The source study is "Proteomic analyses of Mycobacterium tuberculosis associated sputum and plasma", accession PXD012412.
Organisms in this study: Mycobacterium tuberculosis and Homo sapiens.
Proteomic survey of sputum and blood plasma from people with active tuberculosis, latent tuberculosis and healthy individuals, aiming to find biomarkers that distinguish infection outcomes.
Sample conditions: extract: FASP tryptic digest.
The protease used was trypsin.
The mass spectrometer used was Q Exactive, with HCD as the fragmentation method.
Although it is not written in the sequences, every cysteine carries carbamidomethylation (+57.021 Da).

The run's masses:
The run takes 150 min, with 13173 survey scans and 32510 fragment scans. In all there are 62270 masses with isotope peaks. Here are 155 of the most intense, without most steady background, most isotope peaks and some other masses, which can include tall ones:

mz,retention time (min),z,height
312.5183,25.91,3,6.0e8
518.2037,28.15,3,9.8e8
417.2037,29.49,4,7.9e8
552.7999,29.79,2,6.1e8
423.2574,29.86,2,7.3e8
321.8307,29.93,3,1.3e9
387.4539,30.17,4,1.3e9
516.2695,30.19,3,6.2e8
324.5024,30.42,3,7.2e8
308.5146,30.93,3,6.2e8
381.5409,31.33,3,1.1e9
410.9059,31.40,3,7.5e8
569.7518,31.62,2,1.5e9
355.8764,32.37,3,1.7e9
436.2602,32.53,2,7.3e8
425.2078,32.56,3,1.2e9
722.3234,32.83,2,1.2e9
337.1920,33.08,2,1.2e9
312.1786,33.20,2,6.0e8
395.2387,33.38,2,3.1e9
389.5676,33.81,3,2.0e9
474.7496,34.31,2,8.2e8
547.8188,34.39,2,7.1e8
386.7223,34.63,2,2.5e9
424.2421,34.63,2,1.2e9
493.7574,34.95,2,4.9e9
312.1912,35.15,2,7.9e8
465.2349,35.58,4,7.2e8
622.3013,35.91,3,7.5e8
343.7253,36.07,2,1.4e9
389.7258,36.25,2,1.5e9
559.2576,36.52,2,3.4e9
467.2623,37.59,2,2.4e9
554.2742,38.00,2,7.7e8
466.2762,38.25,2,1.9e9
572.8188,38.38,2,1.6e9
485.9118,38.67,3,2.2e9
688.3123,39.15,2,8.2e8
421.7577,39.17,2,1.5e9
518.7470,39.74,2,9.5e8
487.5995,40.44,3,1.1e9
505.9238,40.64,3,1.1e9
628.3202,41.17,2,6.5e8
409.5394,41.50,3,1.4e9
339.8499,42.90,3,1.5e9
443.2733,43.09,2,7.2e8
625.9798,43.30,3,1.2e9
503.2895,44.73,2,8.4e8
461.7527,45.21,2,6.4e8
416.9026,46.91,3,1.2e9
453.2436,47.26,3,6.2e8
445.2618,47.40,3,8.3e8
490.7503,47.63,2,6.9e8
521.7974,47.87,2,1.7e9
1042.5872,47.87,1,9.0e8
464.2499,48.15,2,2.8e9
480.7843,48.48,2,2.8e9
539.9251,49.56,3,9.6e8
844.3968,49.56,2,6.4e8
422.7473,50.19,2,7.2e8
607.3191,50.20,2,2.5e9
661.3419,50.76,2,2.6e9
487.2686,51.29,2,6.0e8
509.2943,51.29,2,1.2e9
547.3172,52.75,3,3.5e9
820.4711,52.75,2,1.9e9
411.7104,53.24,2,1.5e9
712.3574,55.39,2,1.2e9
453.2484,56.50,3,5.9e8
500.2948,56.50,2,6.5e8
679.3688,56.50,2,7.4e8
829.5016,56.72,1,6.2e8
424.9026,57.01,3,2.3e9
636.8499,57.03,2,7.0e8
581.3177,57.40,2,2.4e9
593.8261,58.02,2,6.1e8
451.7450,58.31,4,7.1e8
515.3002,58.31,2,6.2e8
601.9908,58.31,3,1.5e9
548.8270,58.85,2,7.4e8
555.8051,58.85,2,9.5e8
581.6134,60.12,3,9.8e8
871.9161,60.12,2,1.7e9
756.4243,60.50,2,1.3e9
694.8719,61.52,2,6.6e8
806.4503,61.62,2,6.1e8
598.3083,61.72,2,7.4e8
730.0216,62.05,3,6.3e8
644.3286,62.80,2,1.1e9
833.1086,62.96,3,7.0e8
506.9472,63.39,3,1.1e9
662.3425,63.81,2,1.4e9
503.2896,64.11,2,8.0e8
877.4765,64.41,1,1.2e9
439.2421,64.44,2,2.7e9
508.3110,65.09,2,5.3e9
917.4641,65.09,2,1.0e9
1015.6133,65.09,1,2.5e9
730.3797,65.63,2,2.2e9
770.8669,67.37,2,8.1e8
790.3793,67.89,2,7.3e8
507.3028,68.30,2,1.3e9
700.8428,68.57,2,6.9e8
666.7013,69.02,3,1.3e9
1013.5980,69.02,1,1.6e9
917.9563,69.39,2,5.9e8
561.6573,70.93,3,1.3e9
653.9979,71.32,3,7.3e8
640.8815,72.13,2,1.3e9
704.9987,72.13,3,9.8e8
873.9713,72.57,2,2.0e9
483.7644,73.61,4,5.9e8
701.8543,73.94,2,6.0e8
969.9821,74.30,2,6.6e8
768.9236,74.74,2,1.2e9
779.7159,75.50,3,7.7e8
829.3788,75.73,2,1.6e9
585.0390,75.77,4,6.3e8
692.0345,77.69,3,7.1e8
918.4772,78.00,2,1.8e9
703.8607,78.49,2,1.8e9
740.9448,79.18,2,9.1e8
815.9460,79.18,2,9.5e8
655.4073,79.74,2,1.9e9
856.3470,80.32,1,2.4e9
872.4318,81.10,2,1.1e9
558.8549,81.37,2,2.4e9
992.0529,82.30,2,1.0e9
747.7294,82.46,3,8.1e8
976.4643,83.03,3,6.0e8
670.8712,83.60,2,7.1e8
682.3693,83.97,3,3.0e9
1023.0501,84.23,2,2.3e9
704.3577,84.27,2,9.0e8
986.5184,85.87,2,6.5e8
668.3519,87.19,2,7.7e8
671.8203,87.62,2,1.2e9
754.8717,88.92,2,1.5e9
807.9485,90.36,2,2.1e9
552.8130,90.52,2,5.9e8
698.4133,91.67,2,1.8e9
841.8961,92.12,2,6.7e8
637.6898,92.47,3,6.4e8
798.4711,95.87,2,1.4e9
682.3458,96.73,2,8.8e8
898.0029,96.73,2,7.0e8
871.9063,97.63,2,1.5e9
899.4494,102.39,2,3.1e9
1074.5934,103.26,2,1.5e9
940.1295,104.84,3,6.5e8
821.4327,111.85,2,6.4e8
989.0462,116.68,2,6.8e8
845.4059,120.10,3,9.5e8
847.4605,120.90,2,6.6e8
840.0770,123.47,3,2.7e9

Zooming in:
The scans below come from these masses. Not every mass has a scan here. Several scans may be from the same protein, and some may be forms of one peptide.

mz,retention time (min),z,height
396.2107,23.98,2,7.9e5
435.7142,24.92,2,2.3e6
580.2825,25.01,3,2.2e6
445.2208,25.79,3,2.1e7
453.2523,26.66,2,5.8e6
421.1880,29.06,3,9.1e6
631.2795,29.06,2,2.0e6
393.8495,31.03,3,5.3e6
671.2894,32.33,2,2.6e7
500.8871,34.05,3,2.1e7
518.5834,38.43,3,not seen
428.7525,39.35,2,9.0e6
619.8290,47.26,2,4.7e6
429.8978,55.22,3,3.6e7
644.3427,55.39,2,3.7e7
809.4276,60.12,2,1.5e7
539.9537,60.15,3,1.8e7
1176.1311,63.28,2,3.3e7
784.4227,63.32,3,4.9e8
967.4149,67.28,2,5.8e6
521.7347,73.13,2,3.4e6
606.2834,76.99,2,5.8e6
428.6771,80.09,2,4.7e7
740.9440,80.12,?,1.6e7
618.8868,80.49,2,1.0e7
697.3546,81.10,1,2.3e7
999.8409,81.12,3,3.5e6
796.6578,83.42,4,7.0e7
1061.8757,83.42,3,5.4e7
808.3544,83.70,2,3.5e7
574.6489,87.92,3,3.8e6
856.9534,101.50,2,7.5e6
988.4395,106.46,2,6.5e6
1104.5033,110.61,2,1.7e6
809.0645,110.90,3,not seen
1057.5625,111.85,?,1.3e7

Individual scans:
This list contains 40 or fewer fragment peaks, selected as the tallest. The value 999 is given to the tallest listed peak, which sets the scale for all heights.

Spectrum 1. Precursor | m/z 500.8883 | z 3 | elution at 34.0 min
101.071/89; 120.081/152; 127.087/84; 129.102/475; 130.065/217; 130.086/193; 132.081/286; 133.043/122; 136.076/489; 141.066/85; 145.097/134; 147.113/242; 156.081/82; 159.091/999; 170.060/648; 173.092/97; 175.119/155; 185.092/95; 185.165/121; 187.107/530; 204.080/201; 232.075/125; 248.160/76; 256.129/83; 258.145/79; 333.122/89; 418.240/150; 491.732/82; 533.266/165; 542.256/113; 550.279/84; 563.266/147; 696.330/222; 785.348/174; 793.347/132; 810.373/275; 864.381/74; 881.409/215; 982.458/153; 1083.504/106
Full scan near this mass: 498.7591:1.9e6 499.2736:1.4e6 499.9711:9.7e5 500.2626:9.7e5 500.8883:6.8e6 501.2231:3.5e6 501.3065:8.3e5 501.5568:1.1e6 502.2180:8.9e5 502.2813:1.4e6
Matched peaks:
129.10: y1-H2O
130.09: y1-NH3
133.04: Imm-C(cam)
136.08: Imm-Y
145.10: internal AT-CO
147.11: y1
159.09: Imm-W
173.09: internal AT
204.08: internal CA-CO
232.08: internal CA
333.12: internal CAT
418.24: y3
491.73: y8++
533.27: y4
542.26: y9++
696.33: y5
793.35: y6-NH3
810.37: y6
864.38: y7-NH3
881.41: y7
982.46: y8
1083.50: y9
Peptide call: WCATTANYDRDK (0.99)

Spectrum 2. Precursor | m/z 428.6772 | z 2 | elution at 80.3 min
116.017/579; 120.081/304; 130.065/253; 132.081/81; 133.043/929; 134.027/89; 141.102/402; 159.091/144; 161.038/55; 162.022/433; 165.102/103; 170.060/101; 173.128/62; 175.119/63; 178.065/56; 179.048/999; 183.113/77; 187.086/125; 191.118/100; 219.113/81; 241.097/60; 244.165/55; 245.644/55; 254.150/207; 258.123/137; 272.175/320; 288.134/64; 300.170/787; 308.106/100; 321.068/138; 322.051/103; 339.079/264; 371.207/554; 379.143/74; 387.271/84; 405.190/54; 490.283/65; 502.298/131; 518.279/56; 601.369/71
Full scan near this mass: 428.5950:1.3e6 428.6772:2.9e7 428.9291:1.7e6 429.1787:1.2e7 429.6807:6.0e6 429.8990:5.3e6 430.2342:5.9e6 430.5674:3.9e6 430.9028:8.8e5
Matched peaks: none
Peptide call: unidentified

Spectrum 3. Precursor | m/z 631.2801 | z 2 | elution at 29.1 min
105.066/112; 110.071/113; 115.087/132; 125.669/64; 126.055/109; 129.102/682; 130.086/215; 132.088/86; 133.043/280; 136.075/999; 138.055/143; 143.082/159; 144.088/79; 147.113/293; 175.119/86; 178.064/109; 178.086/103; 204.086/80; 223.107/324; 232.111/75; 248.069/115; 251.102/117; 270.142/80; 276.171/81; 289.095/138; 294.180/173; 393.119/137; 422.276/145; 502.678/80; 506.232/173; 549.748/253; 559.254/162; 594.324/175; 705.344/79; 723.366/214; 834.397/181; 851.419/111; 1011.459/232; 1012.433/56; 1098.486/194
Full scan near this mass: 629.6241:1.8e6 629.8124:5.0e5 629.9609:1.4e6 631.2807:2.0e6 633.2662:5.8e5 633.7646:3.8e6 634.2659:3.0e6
Matched peaks:
129.10: y1-H2O
130.09: y1-NH3
133.04: Imm-C(cam)
136.08: Imm-Y
147.11: y1
223.11: a2
248.07: internal SC
251.10: b2
276.17: y2-H2O
289.10: internal CQ
294.18: y2
393.12: b3-H2O
422.28: y3
506.23: y8++
549.75: y9++
594.32: y5
723.37: y6
834.40: y7-NH3
851.42: y7
1011.46: y8
1098.49: y9
Peptide call: YSCQEGDKFK (0.99)

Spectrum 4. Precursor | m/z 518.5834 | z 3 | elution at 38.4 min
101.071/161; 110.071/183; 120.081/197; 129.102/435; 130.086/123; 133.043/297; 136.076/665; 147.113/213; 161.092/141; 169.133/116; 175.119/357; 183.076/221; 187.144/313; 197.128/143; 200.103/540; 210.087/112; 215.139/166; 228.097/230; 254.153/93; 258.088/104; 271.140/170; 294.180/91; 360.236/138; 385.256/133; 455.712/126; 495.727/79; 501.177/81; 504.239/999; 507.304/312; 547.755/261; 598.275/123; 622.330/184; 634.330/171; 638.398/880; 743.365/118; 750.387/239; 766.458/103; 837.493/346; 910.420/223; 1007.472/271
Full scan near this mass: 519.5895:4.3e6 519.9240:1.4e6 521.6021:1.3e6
Matched peaks:
101.07: Imm-Q
120.08: Imm-F
133.04: Imm-C(cam)
175.12: y1
228.10: b3-H2O
254.15: y4++
360.24: y3
455.71: y7++
495.73: y8-NH3++
501.18: internal PCQD
504.24: y8++
507.30: y4
547.76: y9++
598.28: y10++
622.33: y5
750.39: y6
910.42: y7
1007.47: y8
Peptide call: GSTLTSPCQDFGKR (0.99)

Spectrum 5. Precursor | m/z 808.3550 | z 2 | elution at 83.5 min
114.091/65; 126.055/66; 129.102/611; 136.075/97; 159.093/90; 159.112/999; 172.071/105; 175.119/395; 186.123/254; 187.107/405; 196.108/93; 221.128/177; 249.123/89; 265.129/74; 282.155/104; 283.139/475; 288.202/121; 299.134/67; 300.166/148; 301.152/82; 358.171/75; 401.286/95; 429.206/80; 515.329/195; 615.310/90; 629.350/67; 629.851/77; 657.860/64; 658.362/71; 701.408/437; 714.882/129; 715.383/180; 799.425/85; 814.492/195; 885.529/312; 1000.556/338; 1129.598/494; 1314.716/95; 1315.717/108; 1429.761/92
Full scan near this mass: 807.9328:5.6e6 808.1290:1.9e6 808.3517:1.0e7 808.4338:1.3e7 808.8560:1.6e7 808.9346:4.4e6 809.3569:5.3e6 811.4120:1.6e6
Matched peaks: none
Peptide call: unidentified

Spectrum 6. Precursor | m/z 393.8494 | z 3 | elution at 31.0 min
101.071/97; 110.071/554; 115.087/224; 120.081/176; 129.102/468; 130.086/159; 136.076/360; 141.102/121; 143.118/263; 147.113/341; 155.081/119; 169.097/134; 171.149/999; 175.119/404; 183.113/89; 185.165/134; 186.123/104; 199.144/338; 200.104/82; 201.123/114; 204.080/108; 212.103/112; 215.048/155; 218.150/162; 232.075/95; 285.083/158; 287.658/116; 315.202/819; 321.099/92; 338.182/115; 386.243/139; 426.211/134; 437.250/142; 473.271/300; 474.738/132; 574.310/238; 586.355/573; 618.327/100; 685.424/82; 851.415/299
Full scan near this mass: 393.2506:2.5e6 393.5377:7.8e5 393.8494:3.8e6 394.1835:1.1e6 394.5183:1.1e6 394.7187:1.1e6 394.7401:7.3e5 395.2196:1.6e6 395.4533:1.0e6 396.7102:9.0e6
Matched peaks:
110.07: Imm-H
136.08: Imm-Y
175.12: y1
204.08: a2
212.10: internal PGG
232.08: b2
287.66: y4++
338.18: y2
426.21: y7++
437.25: y3
474.74: y8++
574.31: y4
851.42: y7
Peptide call: ACPGGYHVYR (0.99)

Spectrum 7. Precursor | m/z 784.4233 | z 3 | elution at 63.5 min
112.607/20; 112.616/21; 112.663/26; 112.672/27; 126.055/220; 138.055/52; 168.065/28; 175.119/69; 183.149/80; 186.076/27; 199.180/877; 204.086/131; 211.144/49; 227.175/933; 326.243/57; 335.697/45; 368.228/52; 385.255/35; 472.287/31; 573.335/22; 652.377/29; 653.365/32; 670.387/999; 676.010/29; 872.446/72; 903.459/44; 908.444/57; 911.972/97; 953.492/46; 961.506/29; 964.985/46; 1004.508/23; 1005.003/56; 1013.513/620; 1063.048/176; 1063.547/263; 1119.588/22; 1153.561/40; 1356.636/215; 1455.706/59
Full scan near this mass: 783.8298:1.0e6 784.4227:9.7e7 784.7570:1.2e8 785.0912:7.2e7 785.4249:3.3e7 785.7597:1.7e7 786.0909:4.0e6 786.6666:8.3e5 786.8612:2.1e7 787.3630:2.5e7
Matched peaks:
175.12: y1
183.15: internal PL-CO
199.18: a2
211.14: internal PL
227.18: b2
326.24: b3
335.70: y6++
368.23: y3-NH3
385.26: y3
472.29: y4
573.34: y5
652.38: y6-H2O
653.37: y6-NH3
670.39: y6
676.01: y16+++
872.45: y8
908.44: y14++
964.99: y15++
1004.51: y16-H2O++
1005.00: y16-NH3++
1013.51: y16++
1063.05: y17++
1063.55: y17++ 13C
1119.59: y18++
Peptide call: IIVPLN[+203.0794]NRENISDPTSPLR (0.30); else IIVPLNN[+203.0794]RENISDPTSPLR (0.30); else IIVPLNNREN[+203.0794]ISDPTSPLR (0.30)

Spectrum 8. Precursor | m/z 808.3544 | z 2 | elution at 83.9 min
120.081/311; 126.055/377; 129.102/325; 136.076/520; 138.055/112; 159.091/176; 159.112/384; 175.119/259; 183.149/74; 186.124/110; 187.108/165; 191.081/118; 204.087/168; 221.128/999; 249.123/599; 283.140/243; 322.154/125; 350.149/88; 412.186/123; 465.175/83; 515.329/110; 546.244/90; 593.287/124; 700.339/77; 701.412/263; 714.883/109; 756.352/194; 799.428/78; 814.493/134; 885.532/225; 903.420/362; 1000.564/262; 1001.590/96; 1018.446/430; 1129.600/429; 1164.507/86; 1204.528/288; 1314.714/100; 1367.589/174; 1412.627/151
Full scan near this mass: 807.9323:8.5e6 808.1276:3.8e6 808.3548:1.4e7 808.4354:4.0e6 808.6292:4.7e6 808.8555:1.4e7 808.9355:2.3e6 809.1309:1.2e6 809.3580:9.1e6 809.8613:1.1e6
Matched peaks:
120.08: Imm-F
136.08: Imm-Y
159.09: Imm-W
175.12: y1
221.13: a2
249.12: b2
322.15: internal YW-CO
350.15: internal YW
412.19: b3
465.18: internal YWD
593.29: y3
756.35: y4
903.42: y5
1018.45: y6
1204.53: y7
1367.59: y8
Peptide call: TFYWDFYTN[+203.0794]R (0.80); else TFYWDFYT[+203.0794]NR (0.10)

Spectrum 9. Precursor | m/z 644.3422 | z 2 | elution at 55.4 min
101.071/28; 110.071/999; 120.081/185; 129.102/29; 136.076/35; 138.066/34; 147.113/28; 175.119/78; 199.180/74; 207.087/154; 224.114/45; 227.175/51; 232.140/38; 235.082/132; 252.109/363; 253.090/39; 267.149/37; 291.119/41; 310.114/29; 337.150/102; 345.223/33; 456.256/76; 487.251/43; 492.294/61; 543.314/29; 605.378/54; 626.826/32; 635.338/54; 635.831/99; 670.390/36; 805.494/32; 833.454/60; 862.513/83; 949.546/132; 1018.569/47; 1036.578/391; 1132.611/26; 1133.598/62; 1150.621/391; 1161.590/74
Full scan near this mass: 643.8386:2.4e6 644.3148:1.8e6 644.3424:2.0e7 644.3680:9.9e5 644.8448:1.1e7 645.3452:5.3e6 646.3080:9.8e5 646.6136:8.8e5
Matched peaks:
110.07: Imm-H
120.08: Imm-F
175.12: y1
199.18: internal IL-CO
224.11: a2
227.18: internal IL
232.14: y2
235.08: b2-NH3
252.11: b2
345.22: y3
492.29: y4
605.38: y5
635.34: prec-H2O++
635.83: prec-NH3++
805.49: y7
862.51: y8
949.55: y9
1018.57: y10-H2O
1036.58: y10
1132.61: y11-H2O
1133.60: y11-NH3
1150.62: y11
Peptide call: HNSSGSILFLGR (0.99)

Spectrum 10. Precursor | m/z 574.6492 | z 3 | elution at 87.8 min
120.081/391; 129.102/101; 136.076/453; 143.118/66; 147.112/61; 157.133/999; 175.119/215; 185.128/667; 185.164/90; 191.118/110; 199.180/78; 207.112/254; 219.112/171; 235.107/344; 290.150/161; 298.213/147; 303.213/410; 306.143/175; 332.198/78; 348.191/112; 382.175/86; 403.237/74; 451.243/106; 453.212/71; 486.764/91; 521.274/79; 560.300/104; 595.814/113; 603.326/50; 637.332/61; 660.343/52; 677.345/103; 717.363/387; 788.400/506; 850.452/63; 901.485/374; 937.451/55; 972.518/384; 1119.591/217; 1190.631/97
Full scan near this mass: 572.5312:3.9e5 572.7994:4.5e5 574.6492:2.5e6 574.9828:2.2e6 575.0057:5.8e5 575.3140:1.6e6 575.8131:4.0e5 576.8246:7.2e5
Matched peaks:
120.08: Imm-F
136.08: Imm-Y
157.13: a2
175.12: y1
185.13: b2
191.12: internal AF-CO
207.11: internal AY-CO
219.11: internal AF
235.11: internal AY
290.15: internal AFA
298.21: b3
303.21: y2
306.14: internal AYA
332.20: internal FAL
348.19: internal LAY
382.18: internal YAF
403.24: internal AFAL
451.24: y8++
453.21: internal AYAF
486.76: y9++
560.30: y10++
595.81: y11++
660.34: y5
677.35: y12++
717.36: y6
788.40: y7
901.49: y8
972.52: y9
1119.59: y10
1190.63: y11
Peptide call: ALLAYAFALAGNQDKR (0.99)

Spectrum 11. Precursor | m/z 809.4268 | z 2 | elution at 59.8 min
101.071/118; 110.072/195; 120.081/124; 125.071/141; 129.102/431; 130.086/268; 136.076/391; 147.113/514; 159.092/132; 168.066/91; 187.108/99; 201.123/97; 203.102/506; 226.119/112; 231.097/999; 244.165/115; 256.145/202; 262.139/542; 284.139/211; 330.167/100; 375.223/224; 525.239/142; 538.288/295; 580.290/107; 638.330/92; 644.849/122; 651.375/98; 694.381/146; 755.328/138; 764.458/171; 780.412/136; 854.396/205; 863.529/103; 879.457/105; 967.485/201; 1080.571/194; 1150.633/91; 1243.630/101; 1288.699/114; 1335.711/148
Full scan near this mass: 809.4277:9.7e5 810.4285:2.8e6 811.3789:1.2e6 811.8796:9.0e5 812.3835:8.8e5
Matched peaks:
110.07: Imm-H
129.10: y1-H2O
130.09: y1-NH3
136.08: Imm-Y
147.11: y1
187.11: internal VS
203.10: a2
231.10: b2
262.14: y2
330.17: b3
375.22: y3
538.29: y4
644.85: y11++
651.38: y5
694.38: y12++
755.33: b7
764.46: y6
854.40: b8
863.53: y7
967.49: b9
1080.57: b10
1243.63: b11
1288.70: y11
Peptide call: TEVSSNHVLIYLDK (0.99)

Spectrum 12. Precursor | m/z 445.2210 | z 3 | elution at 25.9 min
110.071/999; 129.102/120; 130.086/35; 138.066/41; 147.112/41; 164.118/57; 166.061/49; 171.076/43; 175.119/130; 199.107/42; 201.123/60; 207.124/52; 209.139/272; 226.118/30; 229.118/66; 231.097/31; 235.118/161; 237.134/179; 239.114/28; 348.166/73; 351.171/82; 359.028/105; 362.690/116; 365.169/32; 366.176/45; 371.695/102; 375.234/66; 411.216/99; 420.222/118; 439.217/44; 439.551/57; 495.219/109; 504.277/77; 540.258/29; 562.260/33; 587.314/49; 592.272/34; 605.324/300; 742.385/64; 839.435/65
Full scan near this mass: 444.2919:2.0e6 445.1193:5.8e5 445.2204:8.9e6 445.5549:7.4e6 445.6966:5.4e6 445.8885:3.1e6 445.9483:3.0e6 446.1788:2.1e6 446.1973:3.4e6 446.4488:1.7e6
Matched peaks:
110.07: Imm-H
175.12: y1
201.12: internal TV
207.12: internal PH-CO
209.14: a2
229.12: internal VE
231.10: internal TE
235.12: internal PH
237.13: b2
239.11: internal HT
348.17: b3-H2O
362.69: y6-H2O++
365.17: b6++
366.18: b3
371.70: y6++
375.23: y3
411.22: y7-H2O++
420.22: y7++
439.22: prec-H2O+++
439.55: prec-H2O+++ 13C
495.22: b4
504.28: y4
540.26: y9-H2O++
587.31: y5-H2O
592.27: b5
605.32: y5
742.39: y6
839.44: y7
Peptide call: HVEEPHTETVR (0.99)

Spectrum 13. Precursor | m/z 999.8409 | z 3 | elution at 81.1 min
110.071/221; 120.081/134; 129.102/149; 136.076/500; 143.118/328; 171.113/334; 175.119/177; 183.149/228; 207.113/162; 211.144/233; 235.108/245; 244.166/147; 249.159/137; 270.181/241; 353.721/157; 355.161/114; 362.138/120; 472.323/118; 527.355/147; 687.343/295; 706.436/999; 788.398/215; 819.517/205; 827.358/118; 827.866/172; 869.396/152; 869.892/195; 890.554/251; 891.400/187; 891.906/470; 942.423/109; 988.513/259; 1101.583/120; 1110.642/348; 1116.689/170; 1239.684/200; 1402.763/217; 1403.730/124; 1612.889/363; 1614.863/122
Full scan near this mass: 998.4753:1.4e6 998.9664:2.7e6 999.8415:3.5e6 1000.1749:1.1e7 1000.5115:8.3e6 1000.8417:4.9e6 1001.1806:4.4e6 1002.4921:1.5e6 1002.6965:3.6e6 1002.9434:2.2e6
Matched peaks:
110.07: Imm-H
136.08: Imm-Y
143.12: a2
171.11: b2
175.12: y1
183.15: internal PI-CO
207.11: internal YA-CO
211.14: internal PI
235.11: internal YA
270.18: b3
353.72: y6++
362.14: internal VM[+15.9949]D
472.32: y4
706.44: y6
819.52: y7
890.55: y8
1110.64: y10
1239.68: y11
1612.89: y14
Peptide call: GIVM[+15.9949]DSGDGVTHTVPIYEGYALPHAILR (0.90)

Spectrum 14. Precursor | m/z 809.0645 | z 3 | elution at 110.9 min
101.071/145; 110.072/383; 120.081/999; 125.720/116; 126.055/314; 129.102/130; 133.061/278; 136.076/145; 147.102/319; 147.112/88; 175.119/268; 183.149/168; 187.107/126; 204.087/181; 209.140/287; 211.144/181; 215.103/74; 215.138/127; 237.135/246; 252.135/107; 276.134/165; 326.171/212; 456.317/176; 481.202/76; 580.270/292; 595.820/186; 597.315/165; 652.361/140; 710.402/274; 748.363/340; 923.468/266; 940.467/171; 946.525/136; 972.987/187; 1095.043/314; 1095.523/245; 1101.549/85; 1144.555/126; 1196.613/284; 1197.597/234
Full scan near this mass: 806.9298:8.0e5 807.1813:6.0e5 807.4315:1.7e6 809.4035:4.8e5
Matched peaks:
101.07: Imm-Q
110.07: Imm-H
120.08: Imm-F
175.12: y1
187.11: internal DV-CO
209.14: a2
215.10: internal DV
237.14: b2
276.13: internal FQ
481.20: b4
580.27: b5
597.32: y4
710.40: y5
748.36: b7
923.47: y16++
972.99: y17++
1095.04: y19++
1144.56: y20++
Peptide call: HVEDVPAFQALGSLNDLQFFR + a sodium ion in place of a proton (+21.982 Da) (site open) (0.40)

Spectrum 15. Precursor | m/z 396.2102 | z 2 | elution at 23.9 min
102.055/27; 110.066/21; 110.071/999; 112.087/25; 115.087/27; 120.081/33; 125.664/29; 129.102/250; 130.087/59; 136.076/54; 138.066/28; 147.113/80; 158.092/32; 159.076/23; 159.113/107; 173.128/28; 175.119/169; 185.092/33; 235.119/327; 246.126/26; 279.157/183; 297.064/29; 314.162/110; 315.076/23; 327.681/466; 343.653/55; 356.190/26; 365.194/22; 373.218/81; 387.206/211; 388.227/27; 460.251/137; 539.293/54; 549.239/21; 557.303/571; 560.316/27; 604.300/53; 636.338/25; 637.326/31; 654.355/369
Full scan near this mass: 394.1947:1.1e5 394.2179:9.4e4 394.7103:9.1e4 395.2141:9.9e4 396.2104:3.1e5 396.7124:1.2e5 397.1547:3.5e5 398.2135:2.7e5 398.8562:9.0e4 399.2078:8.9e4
Matched peaks:
110.07: Imm-H
112.09: Imm-R-NH3
158.09: y1-NH3
175.12: y1
185.09: internal PS
235.12: b2
279.16: y5++
314.16: b3-H2O
327.68: y6++
356.19: y3-NH3
373.22: y3
387.21: prec-H2O++
460.25: y4
539.29: y5-H2O
557.30: y5
637.33: y6-NH3
654.36: y6
Peptide call: HPPSPTR (0.99)

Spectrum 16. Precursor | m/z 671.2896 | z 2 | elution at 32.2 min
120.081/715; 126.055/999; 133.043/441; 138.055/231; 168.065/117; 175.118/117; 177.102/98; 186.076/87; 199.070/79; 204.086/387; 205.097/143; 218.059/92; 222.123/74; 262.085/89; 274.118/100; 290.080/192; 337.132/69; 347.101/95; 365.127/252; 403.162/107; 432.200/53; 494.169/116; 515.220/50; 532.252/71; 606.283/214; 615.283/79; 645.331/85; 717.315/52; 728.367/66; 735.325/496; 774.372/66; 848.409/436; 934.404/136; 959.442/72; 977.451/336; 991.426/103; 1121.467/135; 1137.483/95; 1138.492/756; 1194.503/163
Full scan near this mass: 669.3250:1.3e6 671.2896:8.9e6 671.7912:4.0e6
Matched peaks:
120.08: Imm-F
133.04: Imm-C(cam)
175.12: y1
177.10: a2
205.10: b2
218.06: internal GC
262.09: internal CE-CO
290.08: internal CE
337.13: a3
347.10: internal GCE
365.13: b3
403.16: internal CEI
494.17: b4
606.28: y3
717.32: y4-H2O
735.33: y4
848.41: y5
959.44: y6-H2O
977.45: y6
1137.48: y7
1194.50: y8
Peptide call: FGCEIENN[+203.0794]R (0.45); else FGCEIEN[+203.0794]NR (0.40)

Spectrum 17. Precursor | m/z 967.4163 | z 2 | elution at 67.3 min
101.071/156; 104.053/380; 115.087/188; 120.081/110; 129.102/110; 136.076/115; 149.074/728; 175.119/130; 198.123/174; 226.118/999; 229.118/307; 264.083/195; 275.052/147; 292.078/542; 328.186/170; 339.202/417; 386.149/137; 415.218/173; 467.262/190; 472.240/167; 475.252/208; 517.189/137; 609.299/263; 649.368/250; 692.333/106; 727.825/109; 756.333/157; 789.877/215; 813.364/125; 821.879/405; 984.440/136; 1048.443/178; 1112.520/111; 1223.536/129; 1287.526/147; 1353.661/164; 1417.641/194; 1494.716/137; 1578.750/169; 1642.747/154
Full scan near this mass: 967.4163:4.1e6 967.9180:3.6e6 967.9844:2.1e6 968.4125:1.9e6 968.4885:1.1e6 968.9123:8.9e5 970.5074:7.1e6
Matched peaks:
101.07: Imm-Q
104.05: Imm-M
136.08: Imm-Y
264.08: a2
292.08: b2
339.20: internal PQL
386.15: internal CPQ
415.22: y4
467.26: internal PQLQ
472.24: y5
517.19: b4
609.30: y6
692.33: y7-CH4SO
756.33: y7
789.88: y14-CH4SO++
813.36: y14-NH3++
821.88: y14++
984.44: y9-CH4SO
1048.44: y9
1287.53: y11-NH3
1417.64: y12
1578.75: y14-CH4SO
1642.75: y14
Peptide call: MCPQLQQYEM[+15.9949]HGPEGL (0.90)

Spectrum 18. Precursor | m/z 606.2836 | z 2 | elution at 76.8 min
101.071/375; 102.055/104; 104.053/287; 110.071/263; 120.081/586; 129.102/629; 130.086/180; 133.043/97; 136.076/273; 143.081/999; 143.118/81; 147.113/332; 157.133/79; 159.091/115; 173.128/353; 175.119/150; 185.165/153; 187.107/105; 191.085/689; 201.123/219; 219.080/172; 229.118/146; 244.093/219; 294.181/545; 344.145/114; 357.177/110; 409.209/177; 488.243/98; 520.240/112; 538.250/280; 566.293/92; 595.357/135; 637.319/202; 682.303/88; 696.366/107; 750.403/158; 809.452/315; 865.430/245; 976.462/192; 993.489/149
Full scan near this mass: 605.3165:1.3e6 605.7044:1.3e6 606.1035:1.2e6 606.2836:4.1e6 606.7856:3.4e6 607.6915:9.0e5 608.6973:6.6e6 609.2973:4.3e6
Matched peaks:
101.07: Imm-Q
102.06: Imm-E
104.05: Imm-M
120.08: Imm-F
129.10: y1-H2O
130.09: y1-NH3
147.11: y1
191.09: a2
201.12: internal DL-CO
219.08: b2
229.12: internal DL
244.09: internal QD
294.18: y2
344.15: internal VED
357.18: internal QDL
409.21: y3
488.24: y8-H2O++
520.24: y4-H2O
538.25: y4
637.32: y5
750.40: y6
865.43: y7
976.46: y8-NH3
993.49: y8
Peptide call: SMQDLVEDFK (0.99)

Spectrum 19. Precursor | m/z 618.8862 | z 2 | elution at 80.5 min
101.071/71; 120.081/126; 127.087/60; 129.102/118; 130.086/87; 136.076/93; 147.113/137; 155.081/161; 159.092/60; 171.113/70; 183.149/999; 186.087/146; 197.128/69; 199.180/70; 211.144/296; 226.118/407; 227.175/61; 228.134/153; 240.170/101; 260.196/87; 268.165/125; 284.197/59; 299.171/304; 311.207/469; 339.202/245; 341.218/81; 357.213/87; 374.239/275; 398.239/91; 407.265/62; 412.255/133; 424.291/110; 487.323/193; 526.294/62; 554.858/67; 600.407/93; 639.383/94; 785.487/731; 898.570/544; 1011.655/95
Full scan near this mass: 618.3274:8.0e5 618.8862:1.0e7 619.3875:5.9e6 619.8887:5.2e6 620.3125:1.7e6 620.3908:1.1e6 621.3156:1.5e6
Matched peaks:
101.07: a2
127.09: internal GP-CO
129.10: y1-H2O
130.09: y1-NH3
147.11: y1
155.08: internal GP
171.11: internal IG
183.15: internal PI-CO
186.09: internal GQ
199.18: internal II-CO
211.14: internal PI
226.12: b3
227.18: internal II
228.13: internal IN
260.20: y2
268.17: internal GPI
284.20: internal IIG
299.17: internal IGQ
311.21: a4
339.20: b4
341.22: internal IIN
357.21: y3-NH3
374.24: y3
412.26: internal IIGQ
487.32: y4
554.86: y10++
600.41: y5
785.49: y7
898.57: y8
1011.66: y9
Peptide call: AGPIIGQIINLK (0.99)

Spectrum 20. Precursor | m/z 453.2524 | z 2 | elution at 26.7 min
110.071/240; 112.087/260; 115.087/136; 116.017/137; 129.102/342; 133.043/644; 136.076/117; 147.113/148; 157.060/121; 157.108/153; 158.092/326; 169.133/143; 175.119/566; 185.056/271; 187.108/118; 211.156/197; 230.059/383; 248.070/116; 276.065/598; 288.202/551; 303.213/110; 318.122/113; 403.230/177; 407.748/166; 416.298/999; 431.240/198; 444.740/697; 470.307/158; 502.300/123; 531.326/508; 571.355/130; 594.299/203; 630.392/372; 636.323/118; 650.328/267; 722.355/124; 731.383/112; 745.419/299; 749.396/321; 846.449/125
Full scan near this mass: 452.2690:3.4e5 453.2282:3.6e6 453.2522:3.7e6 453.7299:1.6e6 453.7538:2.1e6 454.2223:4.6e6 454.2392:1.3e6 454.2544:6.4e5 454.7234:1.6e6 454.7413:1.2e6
Matched peaks:
112.09: Imm-R-NH3
133.04: Imm-C(cam)
157.11: y1-H2O
158.09: y1-NH3
175.12: y1
318.12: y2-NH3
444.74: prec-NH3++
470.31: b4
571.36: b5
650.33: y5
731.38: b6
749.40: y6
Peptide call: RVTITCR (0.99)

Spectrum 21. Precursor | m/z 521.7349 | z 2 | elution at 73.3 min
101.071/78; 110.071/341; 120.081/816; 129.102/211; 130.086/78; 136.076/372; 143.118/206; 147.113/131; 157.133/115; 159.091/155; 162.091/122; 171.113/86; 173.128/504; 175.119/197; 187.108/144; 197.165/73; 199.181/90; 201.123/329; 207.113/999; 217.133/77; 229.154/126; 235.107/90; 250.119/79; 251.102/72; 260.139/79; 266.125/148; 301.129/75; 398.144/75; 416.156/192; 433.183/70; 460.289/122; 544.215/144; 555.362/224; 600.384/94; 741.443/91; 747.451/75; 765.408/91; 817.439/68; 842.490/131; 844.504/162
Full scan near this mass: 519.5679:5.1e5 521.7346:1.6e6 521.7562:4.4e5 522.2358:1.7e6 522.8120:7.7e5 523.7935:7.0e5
Matched peaks: none
Peptide call: unidentified

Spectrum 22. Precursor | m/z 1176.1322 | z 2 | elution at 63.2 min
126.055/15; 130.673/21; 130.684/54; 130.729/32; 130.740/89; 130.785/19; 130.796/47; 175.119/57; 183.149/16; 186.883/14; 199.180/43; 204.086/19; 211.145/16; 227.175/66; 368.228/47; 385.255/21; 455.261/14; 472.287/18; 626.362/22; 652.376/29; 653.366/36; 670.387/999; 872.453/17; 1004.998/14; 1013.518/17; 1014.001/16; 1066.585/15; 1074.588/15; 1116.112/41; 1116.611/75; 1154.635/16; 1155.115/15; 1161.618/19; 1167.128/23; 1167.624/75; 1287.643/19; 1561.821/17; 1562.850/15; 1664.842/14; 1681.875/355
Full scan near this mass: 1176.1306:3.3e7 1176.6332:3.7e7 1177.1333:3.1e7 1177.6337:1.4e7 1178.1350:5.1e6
Matched peaks:
175.12: y1
183.15: internal PL-CO
199.18: a2
211.15: internal PL
227.18: b2
368.23: y3-NH3
385.26: y3
455.26: y4-NH3
472.29: y4
652.38: y6-H2O
653.37: y6-NH3
670.39: y6
872.45: y8
1005.00: y16-NH3++
1013.52: y16++
1167.13: prec-H2O++
1167.62: prec-NH3++
1664.84: b13-NH3
1681.88: b13
Peptide call: IIVPLNNREN[+203.0794]ISDPTSPLR (0.10); else IIVPLNN[+203.0794]RENISDPTSPLR (0.10); else IIVPLN[+203.0794]NRENISDPTSPLR (0.10)

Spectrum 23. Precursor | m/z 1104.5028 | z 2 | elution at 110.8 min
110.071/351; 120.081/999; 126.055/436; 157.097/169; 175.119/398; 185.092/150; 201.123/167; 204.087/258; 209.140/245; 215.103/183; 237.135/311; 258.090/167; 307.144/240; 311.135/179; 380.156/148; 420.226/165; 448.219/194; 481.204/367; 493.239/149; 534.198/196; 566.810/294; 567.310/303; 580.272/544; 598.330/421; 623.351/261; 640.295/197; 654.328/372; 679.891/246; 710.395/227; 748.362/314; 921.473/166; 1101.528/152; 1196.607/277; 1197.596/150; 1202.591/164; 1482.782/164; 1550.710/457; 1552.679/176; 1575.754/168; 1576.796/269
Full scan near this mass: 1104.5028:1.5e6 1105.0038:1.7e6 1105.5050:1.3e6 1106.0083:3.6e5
Matched peaks:
120.08: Imm-F
307.14: y2
311.14: b4-H2O
420.23: y3
534.20: internal EPCF
640.30: b7-H2O
654.33: y5
1550.71: y12
Peptide call: SGPSSLEPCFESYISFLCK (0.60)

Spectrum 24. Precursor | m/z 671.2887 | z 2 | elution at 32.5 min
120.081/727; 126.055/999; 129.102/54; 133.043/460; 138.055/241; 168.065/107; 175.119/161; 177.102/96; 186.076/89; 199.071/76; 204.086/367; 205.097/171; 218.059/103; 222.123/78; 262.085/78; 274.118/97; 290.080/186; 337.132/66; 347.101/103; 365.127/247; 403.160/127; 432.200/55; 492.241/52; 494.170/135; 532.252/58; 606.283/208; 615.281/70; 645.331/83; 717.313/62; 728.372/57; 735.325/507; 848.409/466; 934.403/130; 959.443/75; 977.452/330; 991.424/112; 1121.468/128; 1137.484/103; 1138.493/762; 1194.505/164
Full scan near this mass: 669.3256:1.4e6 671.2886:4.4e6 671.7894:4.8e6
Matched peaks:
120.08: Imm-F
133.04: Imm-C(cam)
175.12: y1
177.10: a2
205.10: b2
218.06: internal GC
262.09: internal CE-CO
290.08: internal CE
337.13: a3
347.10: internal GCE
365.13: b3
492.24: y2
494.17: b4
606.28: y3
717.31: y4-H2O
735.33: y4
848.41: y5
959.44: y6-H2O
977.45: y6
1137.48: y7
1194.51: y8
Peptide call: FGCEIENN[+203.0794]R (0.85); else FGCEIEN[+203.0794]NR (0.05)

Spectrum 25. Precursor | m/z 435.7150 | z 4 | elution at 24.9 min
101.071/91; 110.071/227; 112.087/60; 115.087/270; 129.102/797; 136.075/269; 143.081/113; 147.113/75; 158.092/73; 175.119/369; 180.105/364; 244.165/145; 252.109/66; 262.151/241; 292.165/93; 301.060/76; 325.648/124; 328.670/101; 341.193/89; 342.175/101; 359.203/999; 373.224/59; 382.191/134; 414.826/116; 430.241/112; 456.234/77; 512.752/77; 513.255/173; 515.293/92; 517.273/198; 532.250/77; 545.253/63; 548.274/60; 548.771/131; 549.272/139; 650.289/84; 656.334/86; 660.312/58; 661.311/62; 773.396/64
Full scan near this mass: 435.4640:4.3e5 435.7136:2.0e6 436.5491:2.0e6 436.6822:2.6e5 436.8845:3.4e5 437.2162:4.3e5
Matched peaks:
101.07: Imm-Q
112.09: Imm-R-NH3
136.08: Imm-Y
158.09: y1-NH3
175.12: y1
180.11: y3++
262.15: y2
292.17: b2
341.19: y3-H2O
342.18: y3-NH3
359.20: y3
515.29: y5
Peptide call: YKSDSDKQQGSGVPSR at M+1 (0.90)

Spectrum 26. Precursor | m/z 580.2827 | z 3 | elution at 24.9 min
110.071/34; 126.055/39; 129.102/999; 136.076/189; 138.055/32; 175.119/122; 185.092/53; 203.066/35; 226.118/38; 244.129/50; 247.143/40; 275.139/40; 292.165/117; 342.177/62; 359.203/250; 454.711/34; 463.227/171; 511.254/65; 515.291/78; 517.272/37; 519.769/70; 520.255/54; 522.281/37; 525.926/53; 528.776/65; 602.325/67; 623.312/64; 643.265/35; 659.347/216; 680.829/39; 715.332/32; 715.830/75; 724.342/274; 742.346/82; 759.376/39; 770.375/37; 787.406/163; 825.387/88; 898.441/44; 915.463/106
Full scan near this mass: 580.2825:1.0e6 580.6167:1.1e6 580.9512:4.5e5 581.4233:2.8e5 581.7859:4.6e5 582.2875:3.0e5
Matched peaks:
136.08: Imm-Y
175.12: y1
185.09: internal PS
203.07: internal SD
244.13: internal DK
275.14: b2-NH3
292.17: b2
342.18: y3-NH3
359.20: y3
515.29: y5
522.28: y10++
525.93: y15+++
602.33: y6
623.31: y12++
659.35: y7
680.83: y13++
715.33: y14-H2O++
715.83: y14-NH3++
724.34: y14++
770.38: y8-NH3
787.41: y8
898.44: y9-NH3
915.46: y9
Peptide call: YKSDSDKQQGSGVPSR (0.99)

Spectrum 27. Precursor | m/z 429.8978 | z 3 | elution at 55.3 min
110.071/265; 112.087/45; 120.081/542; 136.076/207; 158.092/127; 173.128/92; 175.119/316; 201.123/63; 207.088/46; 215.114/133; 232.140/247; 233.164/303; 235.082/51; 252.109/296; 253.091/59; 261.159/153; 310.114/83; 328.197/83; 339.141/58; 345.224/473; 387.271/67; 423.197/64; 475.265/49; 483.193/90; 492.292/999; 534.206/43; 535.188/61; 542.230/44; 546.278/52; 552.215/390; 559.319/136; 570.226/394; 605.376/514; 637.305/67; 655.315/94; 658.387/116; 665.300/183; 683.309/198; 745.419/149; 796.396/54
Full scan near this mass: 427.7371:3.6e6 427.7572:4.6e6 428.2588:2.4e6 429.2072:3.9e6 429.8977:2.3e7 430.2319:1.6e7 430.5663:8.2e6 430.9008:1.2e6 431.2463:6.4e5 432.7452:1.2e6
Same neutral mass as scan 9, in a different charge state and at about the same time. Recurring here: scan 9's b2, y1, y2, y3, y4 and y5.
Matched peaks:
110.07: Imm-H
112.09: Imm-R-NH3
120.08: Imm-F
158.09: y1-NH3
173.13: internal SI-CO
175.12: y1
201.12: internal SI
215.11: y2-NH3
232.14: y2
233.16: internal LF-CO
235.08: b2-NH3
252.11: b2
261.16: internal LF
328.20: y3-NH3
339.14: b3
345.22: y3
475.27: y4-NH3
483.19: b5
492.29: y4
542.23: a6
552.22: b6-H2O
570.23: b6
605.38: y5
655.32: a7
665.30: b7-H2O
683.31: b7
796.40: b8
Peptide call: HNSSGSILFLGR (0.99)

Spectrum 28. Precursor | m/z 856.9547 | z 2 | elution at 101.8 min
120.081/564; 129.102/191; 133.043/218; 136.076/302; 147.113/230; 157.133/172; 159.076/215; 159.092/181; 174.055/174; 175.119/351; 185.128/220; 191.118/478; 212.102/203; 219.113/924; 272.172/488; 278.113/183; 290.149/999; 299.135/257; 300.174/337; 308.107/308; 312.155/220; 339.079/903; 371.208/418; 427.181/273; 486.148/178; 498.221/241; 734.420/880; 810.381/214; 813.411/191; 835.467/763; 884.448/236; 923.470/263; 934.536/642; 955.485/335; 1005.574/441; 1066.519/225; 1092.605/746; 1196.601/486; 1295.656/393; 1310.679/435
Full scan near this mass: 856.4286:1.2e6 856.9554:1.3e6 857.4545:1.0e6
Matched peaks:
120.08: Imm-F
157.13: internal AL-CO
159.08: internal SA
159.09: Imm-W
175.12: y1
185.13: internal AL
191.12: a2
219.11: b2
290.15: b3
734.42: y6
835.47: y7
934.54: y8
1005.57: y9
1092.61: y10
1310.68: y11
Peptide call: AFALW[+31.9898]SAVTPLTFTR (0.90)

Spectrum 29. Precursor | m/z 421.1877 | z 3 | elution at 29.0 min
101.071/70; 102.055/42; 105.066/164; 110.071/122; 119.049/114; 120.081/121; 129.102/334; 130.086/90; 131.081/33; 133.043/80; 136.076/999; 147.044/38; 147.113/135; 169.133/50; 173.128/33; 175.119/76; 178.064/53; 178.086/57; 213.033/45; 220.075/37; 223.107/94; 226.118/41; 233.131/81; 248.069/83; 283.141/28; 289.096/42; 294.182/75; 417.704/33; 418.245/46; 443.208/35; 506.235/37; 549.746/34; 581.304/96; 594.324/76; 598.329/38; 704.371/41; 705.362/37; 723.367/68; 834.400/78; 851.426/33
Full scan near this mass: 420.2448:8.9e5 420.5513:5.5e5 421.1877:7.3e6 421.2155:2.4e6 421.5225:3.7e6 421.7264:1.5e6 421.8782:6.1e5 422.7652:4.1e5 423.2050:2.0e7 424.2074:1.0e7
The same neutral mass as scan 3, at another charge and at about the same time. Shared peaks include scan 3's y1, y2, y5, y6, y7, y8++ and y9++.
Matched peaks:
101.07: Imm-Q
102.06: Imm-E
120.08: Imm-F
129.10: y1-H2O
130.09: y1-NH3
133.04: Imm-C(cam)
136.08: Imm-Y
147.11: y1
220.08: internal SC-CO
223.11: a2
248.07: internal SC
289.10: internal CQ
294.18: y2
417.70: y7-NH3++
506.24: y8++
549.75: y9++
594.32: y5
705.36: y6-H2O
723.37: y6
834.40: y7-NH3
851.43: y7
Peptide call: YSCQEGDKFK (0.99)

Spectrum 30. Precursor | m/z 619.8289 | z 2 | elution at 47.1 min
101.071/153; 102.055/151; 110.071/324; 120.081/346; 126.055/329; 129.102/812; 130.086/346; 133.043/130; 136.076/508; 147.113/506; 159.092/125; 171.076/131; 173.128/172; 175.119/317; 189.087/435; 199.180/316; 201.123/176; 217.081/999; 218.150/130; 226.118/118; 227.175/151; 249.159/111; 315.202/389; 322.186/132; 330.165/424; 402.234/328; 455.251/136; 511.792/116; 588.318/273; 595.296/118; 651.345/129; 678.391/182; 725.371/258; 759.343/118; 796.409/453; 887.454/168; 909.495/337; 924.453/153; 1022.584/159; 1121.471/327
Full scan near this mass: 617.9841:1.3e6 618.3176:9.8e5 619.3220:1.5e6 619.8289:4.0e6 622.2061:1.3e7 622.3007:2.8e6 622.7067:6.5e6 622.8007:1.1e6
Matched peaks:
102.06: Imm-E
110.07: Imm-H
129.10: y1-H2O
130.09: y1-NH3
147.11: y1
159.09: Imm-W
189.09: a2
199.18: internal IL-CO
201.12: y2-NH3
217.08: b2
218.15: y2
227.18: internal IL
315.20: y3
322.19: internal LAH
330.17: b3
402.23: y4
455.25: y8++
511.79: y9++
588.32: y5
651.35: b6
725.37: y6
796.41: y7
909.50: y8
924.45: b8
1022.58: y9
Peptide call: SEILAHWSPAK (0.99)

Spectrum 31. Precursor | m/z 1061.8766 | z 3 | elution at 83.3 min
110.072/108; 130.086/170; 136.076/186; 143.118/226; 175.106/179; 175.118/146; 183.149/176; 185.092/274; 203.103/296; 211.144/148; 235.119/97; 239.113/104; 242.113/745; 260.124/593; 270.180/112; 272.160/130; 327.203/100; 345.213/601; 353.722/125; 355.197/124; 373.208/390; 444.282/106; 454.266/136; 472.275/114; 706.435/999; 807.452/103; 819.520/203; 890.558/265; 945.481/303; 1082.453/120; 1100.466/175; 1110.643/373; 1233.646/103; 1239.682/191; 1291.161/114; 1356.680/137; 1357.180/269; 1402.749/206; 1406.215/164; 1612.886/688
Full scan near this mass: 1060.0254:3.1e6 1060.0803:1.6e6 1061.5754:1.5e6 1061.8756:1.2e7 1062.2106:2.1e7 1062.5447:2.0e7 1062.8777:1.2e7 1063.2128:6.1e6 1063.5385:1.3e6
Against scan 13, this peptide measures about 186.11 Da heavier. Shared peaks include that scan's y1, y6, y6++, y7, y8, y10, y11 and y14.
Matched peaks:
110.07: Imm-H
136.08: Imm-Y
175.11: a2
175.12: y1
183.15: internal PI-CO
185.09: b2-H2O
203.10: b2
211.14: internal PI
235.12: internal PH
239.11: internal TH
242.11: b3-H2O
260.12: b3
270.18: internal GIV
272.16: internal TGI
345.21: a4
353.72: y6++
355.20: b4-H2O
373.21: b4
444.28: a5
454.27: b5-H2O
472.28: b5
706.44: y6
819.52: y7
890.56: y8
1110.64: y10
1233.65: y23++
1239.68: y11
1291.16: y24++
1356.68: y25++
1357.18: y25++ 13C
1402.75: y12
1406.22: y26++
1612.89: y14
Peptide call: TTGIVMDSGDGVTHTVPIYEGYALPHAILR (0.90)

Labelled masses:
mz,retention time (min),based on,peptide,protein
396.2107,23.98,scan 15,HPPSPTR,ECM1
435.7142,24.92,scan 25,YKSDSDKQQGSGVPSR at M+1,IGLV5-45 (or a close relative)
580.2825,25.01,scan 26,YKSDSDKQQGSGVPSR,IGLV5-45 (or a close relative)
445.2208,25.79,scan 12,HVEEPHTETVR,A2M
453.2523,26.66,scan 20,RVTITCR,Immunoglobulin kappa light chain (P0DOX7) (or a close relative)
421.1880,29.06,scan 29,YSCQEGDKFK,S100A2
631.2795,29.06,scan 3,YSCQEGDKFK,S100A2
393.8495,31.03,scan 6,ACPGGYHVYR,GP2
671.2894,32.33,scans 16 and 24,FGCEIENN[+203.0794]R (site uncertain),AZGP1
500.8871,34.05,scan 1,WCATTANYDRDK,MMP9
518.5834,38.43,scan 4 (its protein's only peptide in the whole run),GSTLTSPCQDFGKR,PLEK (rests on one peptide)
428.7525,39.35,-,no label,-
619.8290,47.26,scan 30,SEILAHWSPAK,APOB
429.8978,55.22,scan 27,HNSSGSILFLGR,SERPINB1
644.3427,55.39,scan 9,HNSSGSILFLGR,SERPINB1
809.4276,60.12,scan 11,TEVSSNHVLIYLDK,A2M
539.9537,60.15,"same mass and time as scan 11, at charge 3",TEVSSNHVLIYLDK,A2M
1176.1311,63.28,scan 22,IIVPLNNREN[+203.0794]ISDPTSPLR (only a guess),"JCHAIN, if the peptide is right"
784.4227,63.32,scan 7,IIVPLN[+203.0794]NRENISDPTSPLR (site uncertain),JCHAIN
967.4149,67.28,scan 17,MCPQLQQYEM[+15.9949]HGPEGL,A2M
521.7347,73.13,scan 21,no label,-
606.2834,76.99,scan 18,SMQDLVEDFK,"KRT76 (or a close relative), a contaminant"
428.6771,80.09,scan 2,no label,-
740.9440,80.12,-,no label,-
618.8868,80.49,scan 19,AGPIIGQIINLK,BPIFA2
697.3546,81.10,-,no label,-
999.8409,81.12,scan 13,GIVM[+15.9949]DSGDGVTHTVPIYEGYALPHAILR,ACTG1 (or a close relative)
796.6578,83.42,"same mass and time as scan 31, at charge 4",TTGIVMDSGDGVTHTVPIYEGYALPHAILR,ACTG1 (or a close relative)
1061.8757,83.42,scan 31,TTGIVMDSGDGVTHTVPIYEGYALPHAILR,ACTG1 (or a close relative)
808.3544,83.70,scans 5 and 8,TFYWDFYTN[+203.0794]R (site uncertain),PIP
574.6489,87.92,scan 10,ALLAYAFALAGNQDKR,A2M
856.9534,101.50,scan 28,AFALW[+31.9898]SAVTPLTFTR,MMP9
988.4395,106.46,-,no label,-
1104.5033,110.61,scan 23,SGPSSLEPCFESYISFLCK (uncertain),"KRT76 (or a close relative), a contaminant, if the peptide is right"
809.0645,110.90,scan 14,HVEDVPAFQALGSLNDLQFFR + a sodium ion in place of a proton (+21.982 Da) (site open) (only a guess),"AZGP1, if the peptide is right"
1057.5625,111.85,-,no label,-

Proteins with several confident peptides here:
- Scans 1 and 28: 2 peptides of Matrix metalloproteinase-9 (MMP9, P14780). These scans cover residues 144-158 and 313-324 of its 707 residues.
- Scans 10, 11, 12 and 17: 4 peptides of Alpha-2-macroglobulin (A2M, P01023). These scans cover residues 688-703, 722-732, 1148-1163 and 1408-1421 of its 1474 residues.
- Scans 13 and 31: 2 peptides of Actin, cytoplasmic 2 (ACTG1, P63261). These scans cover residues 148-177 of its 375 residues. Each could also come from a close relative.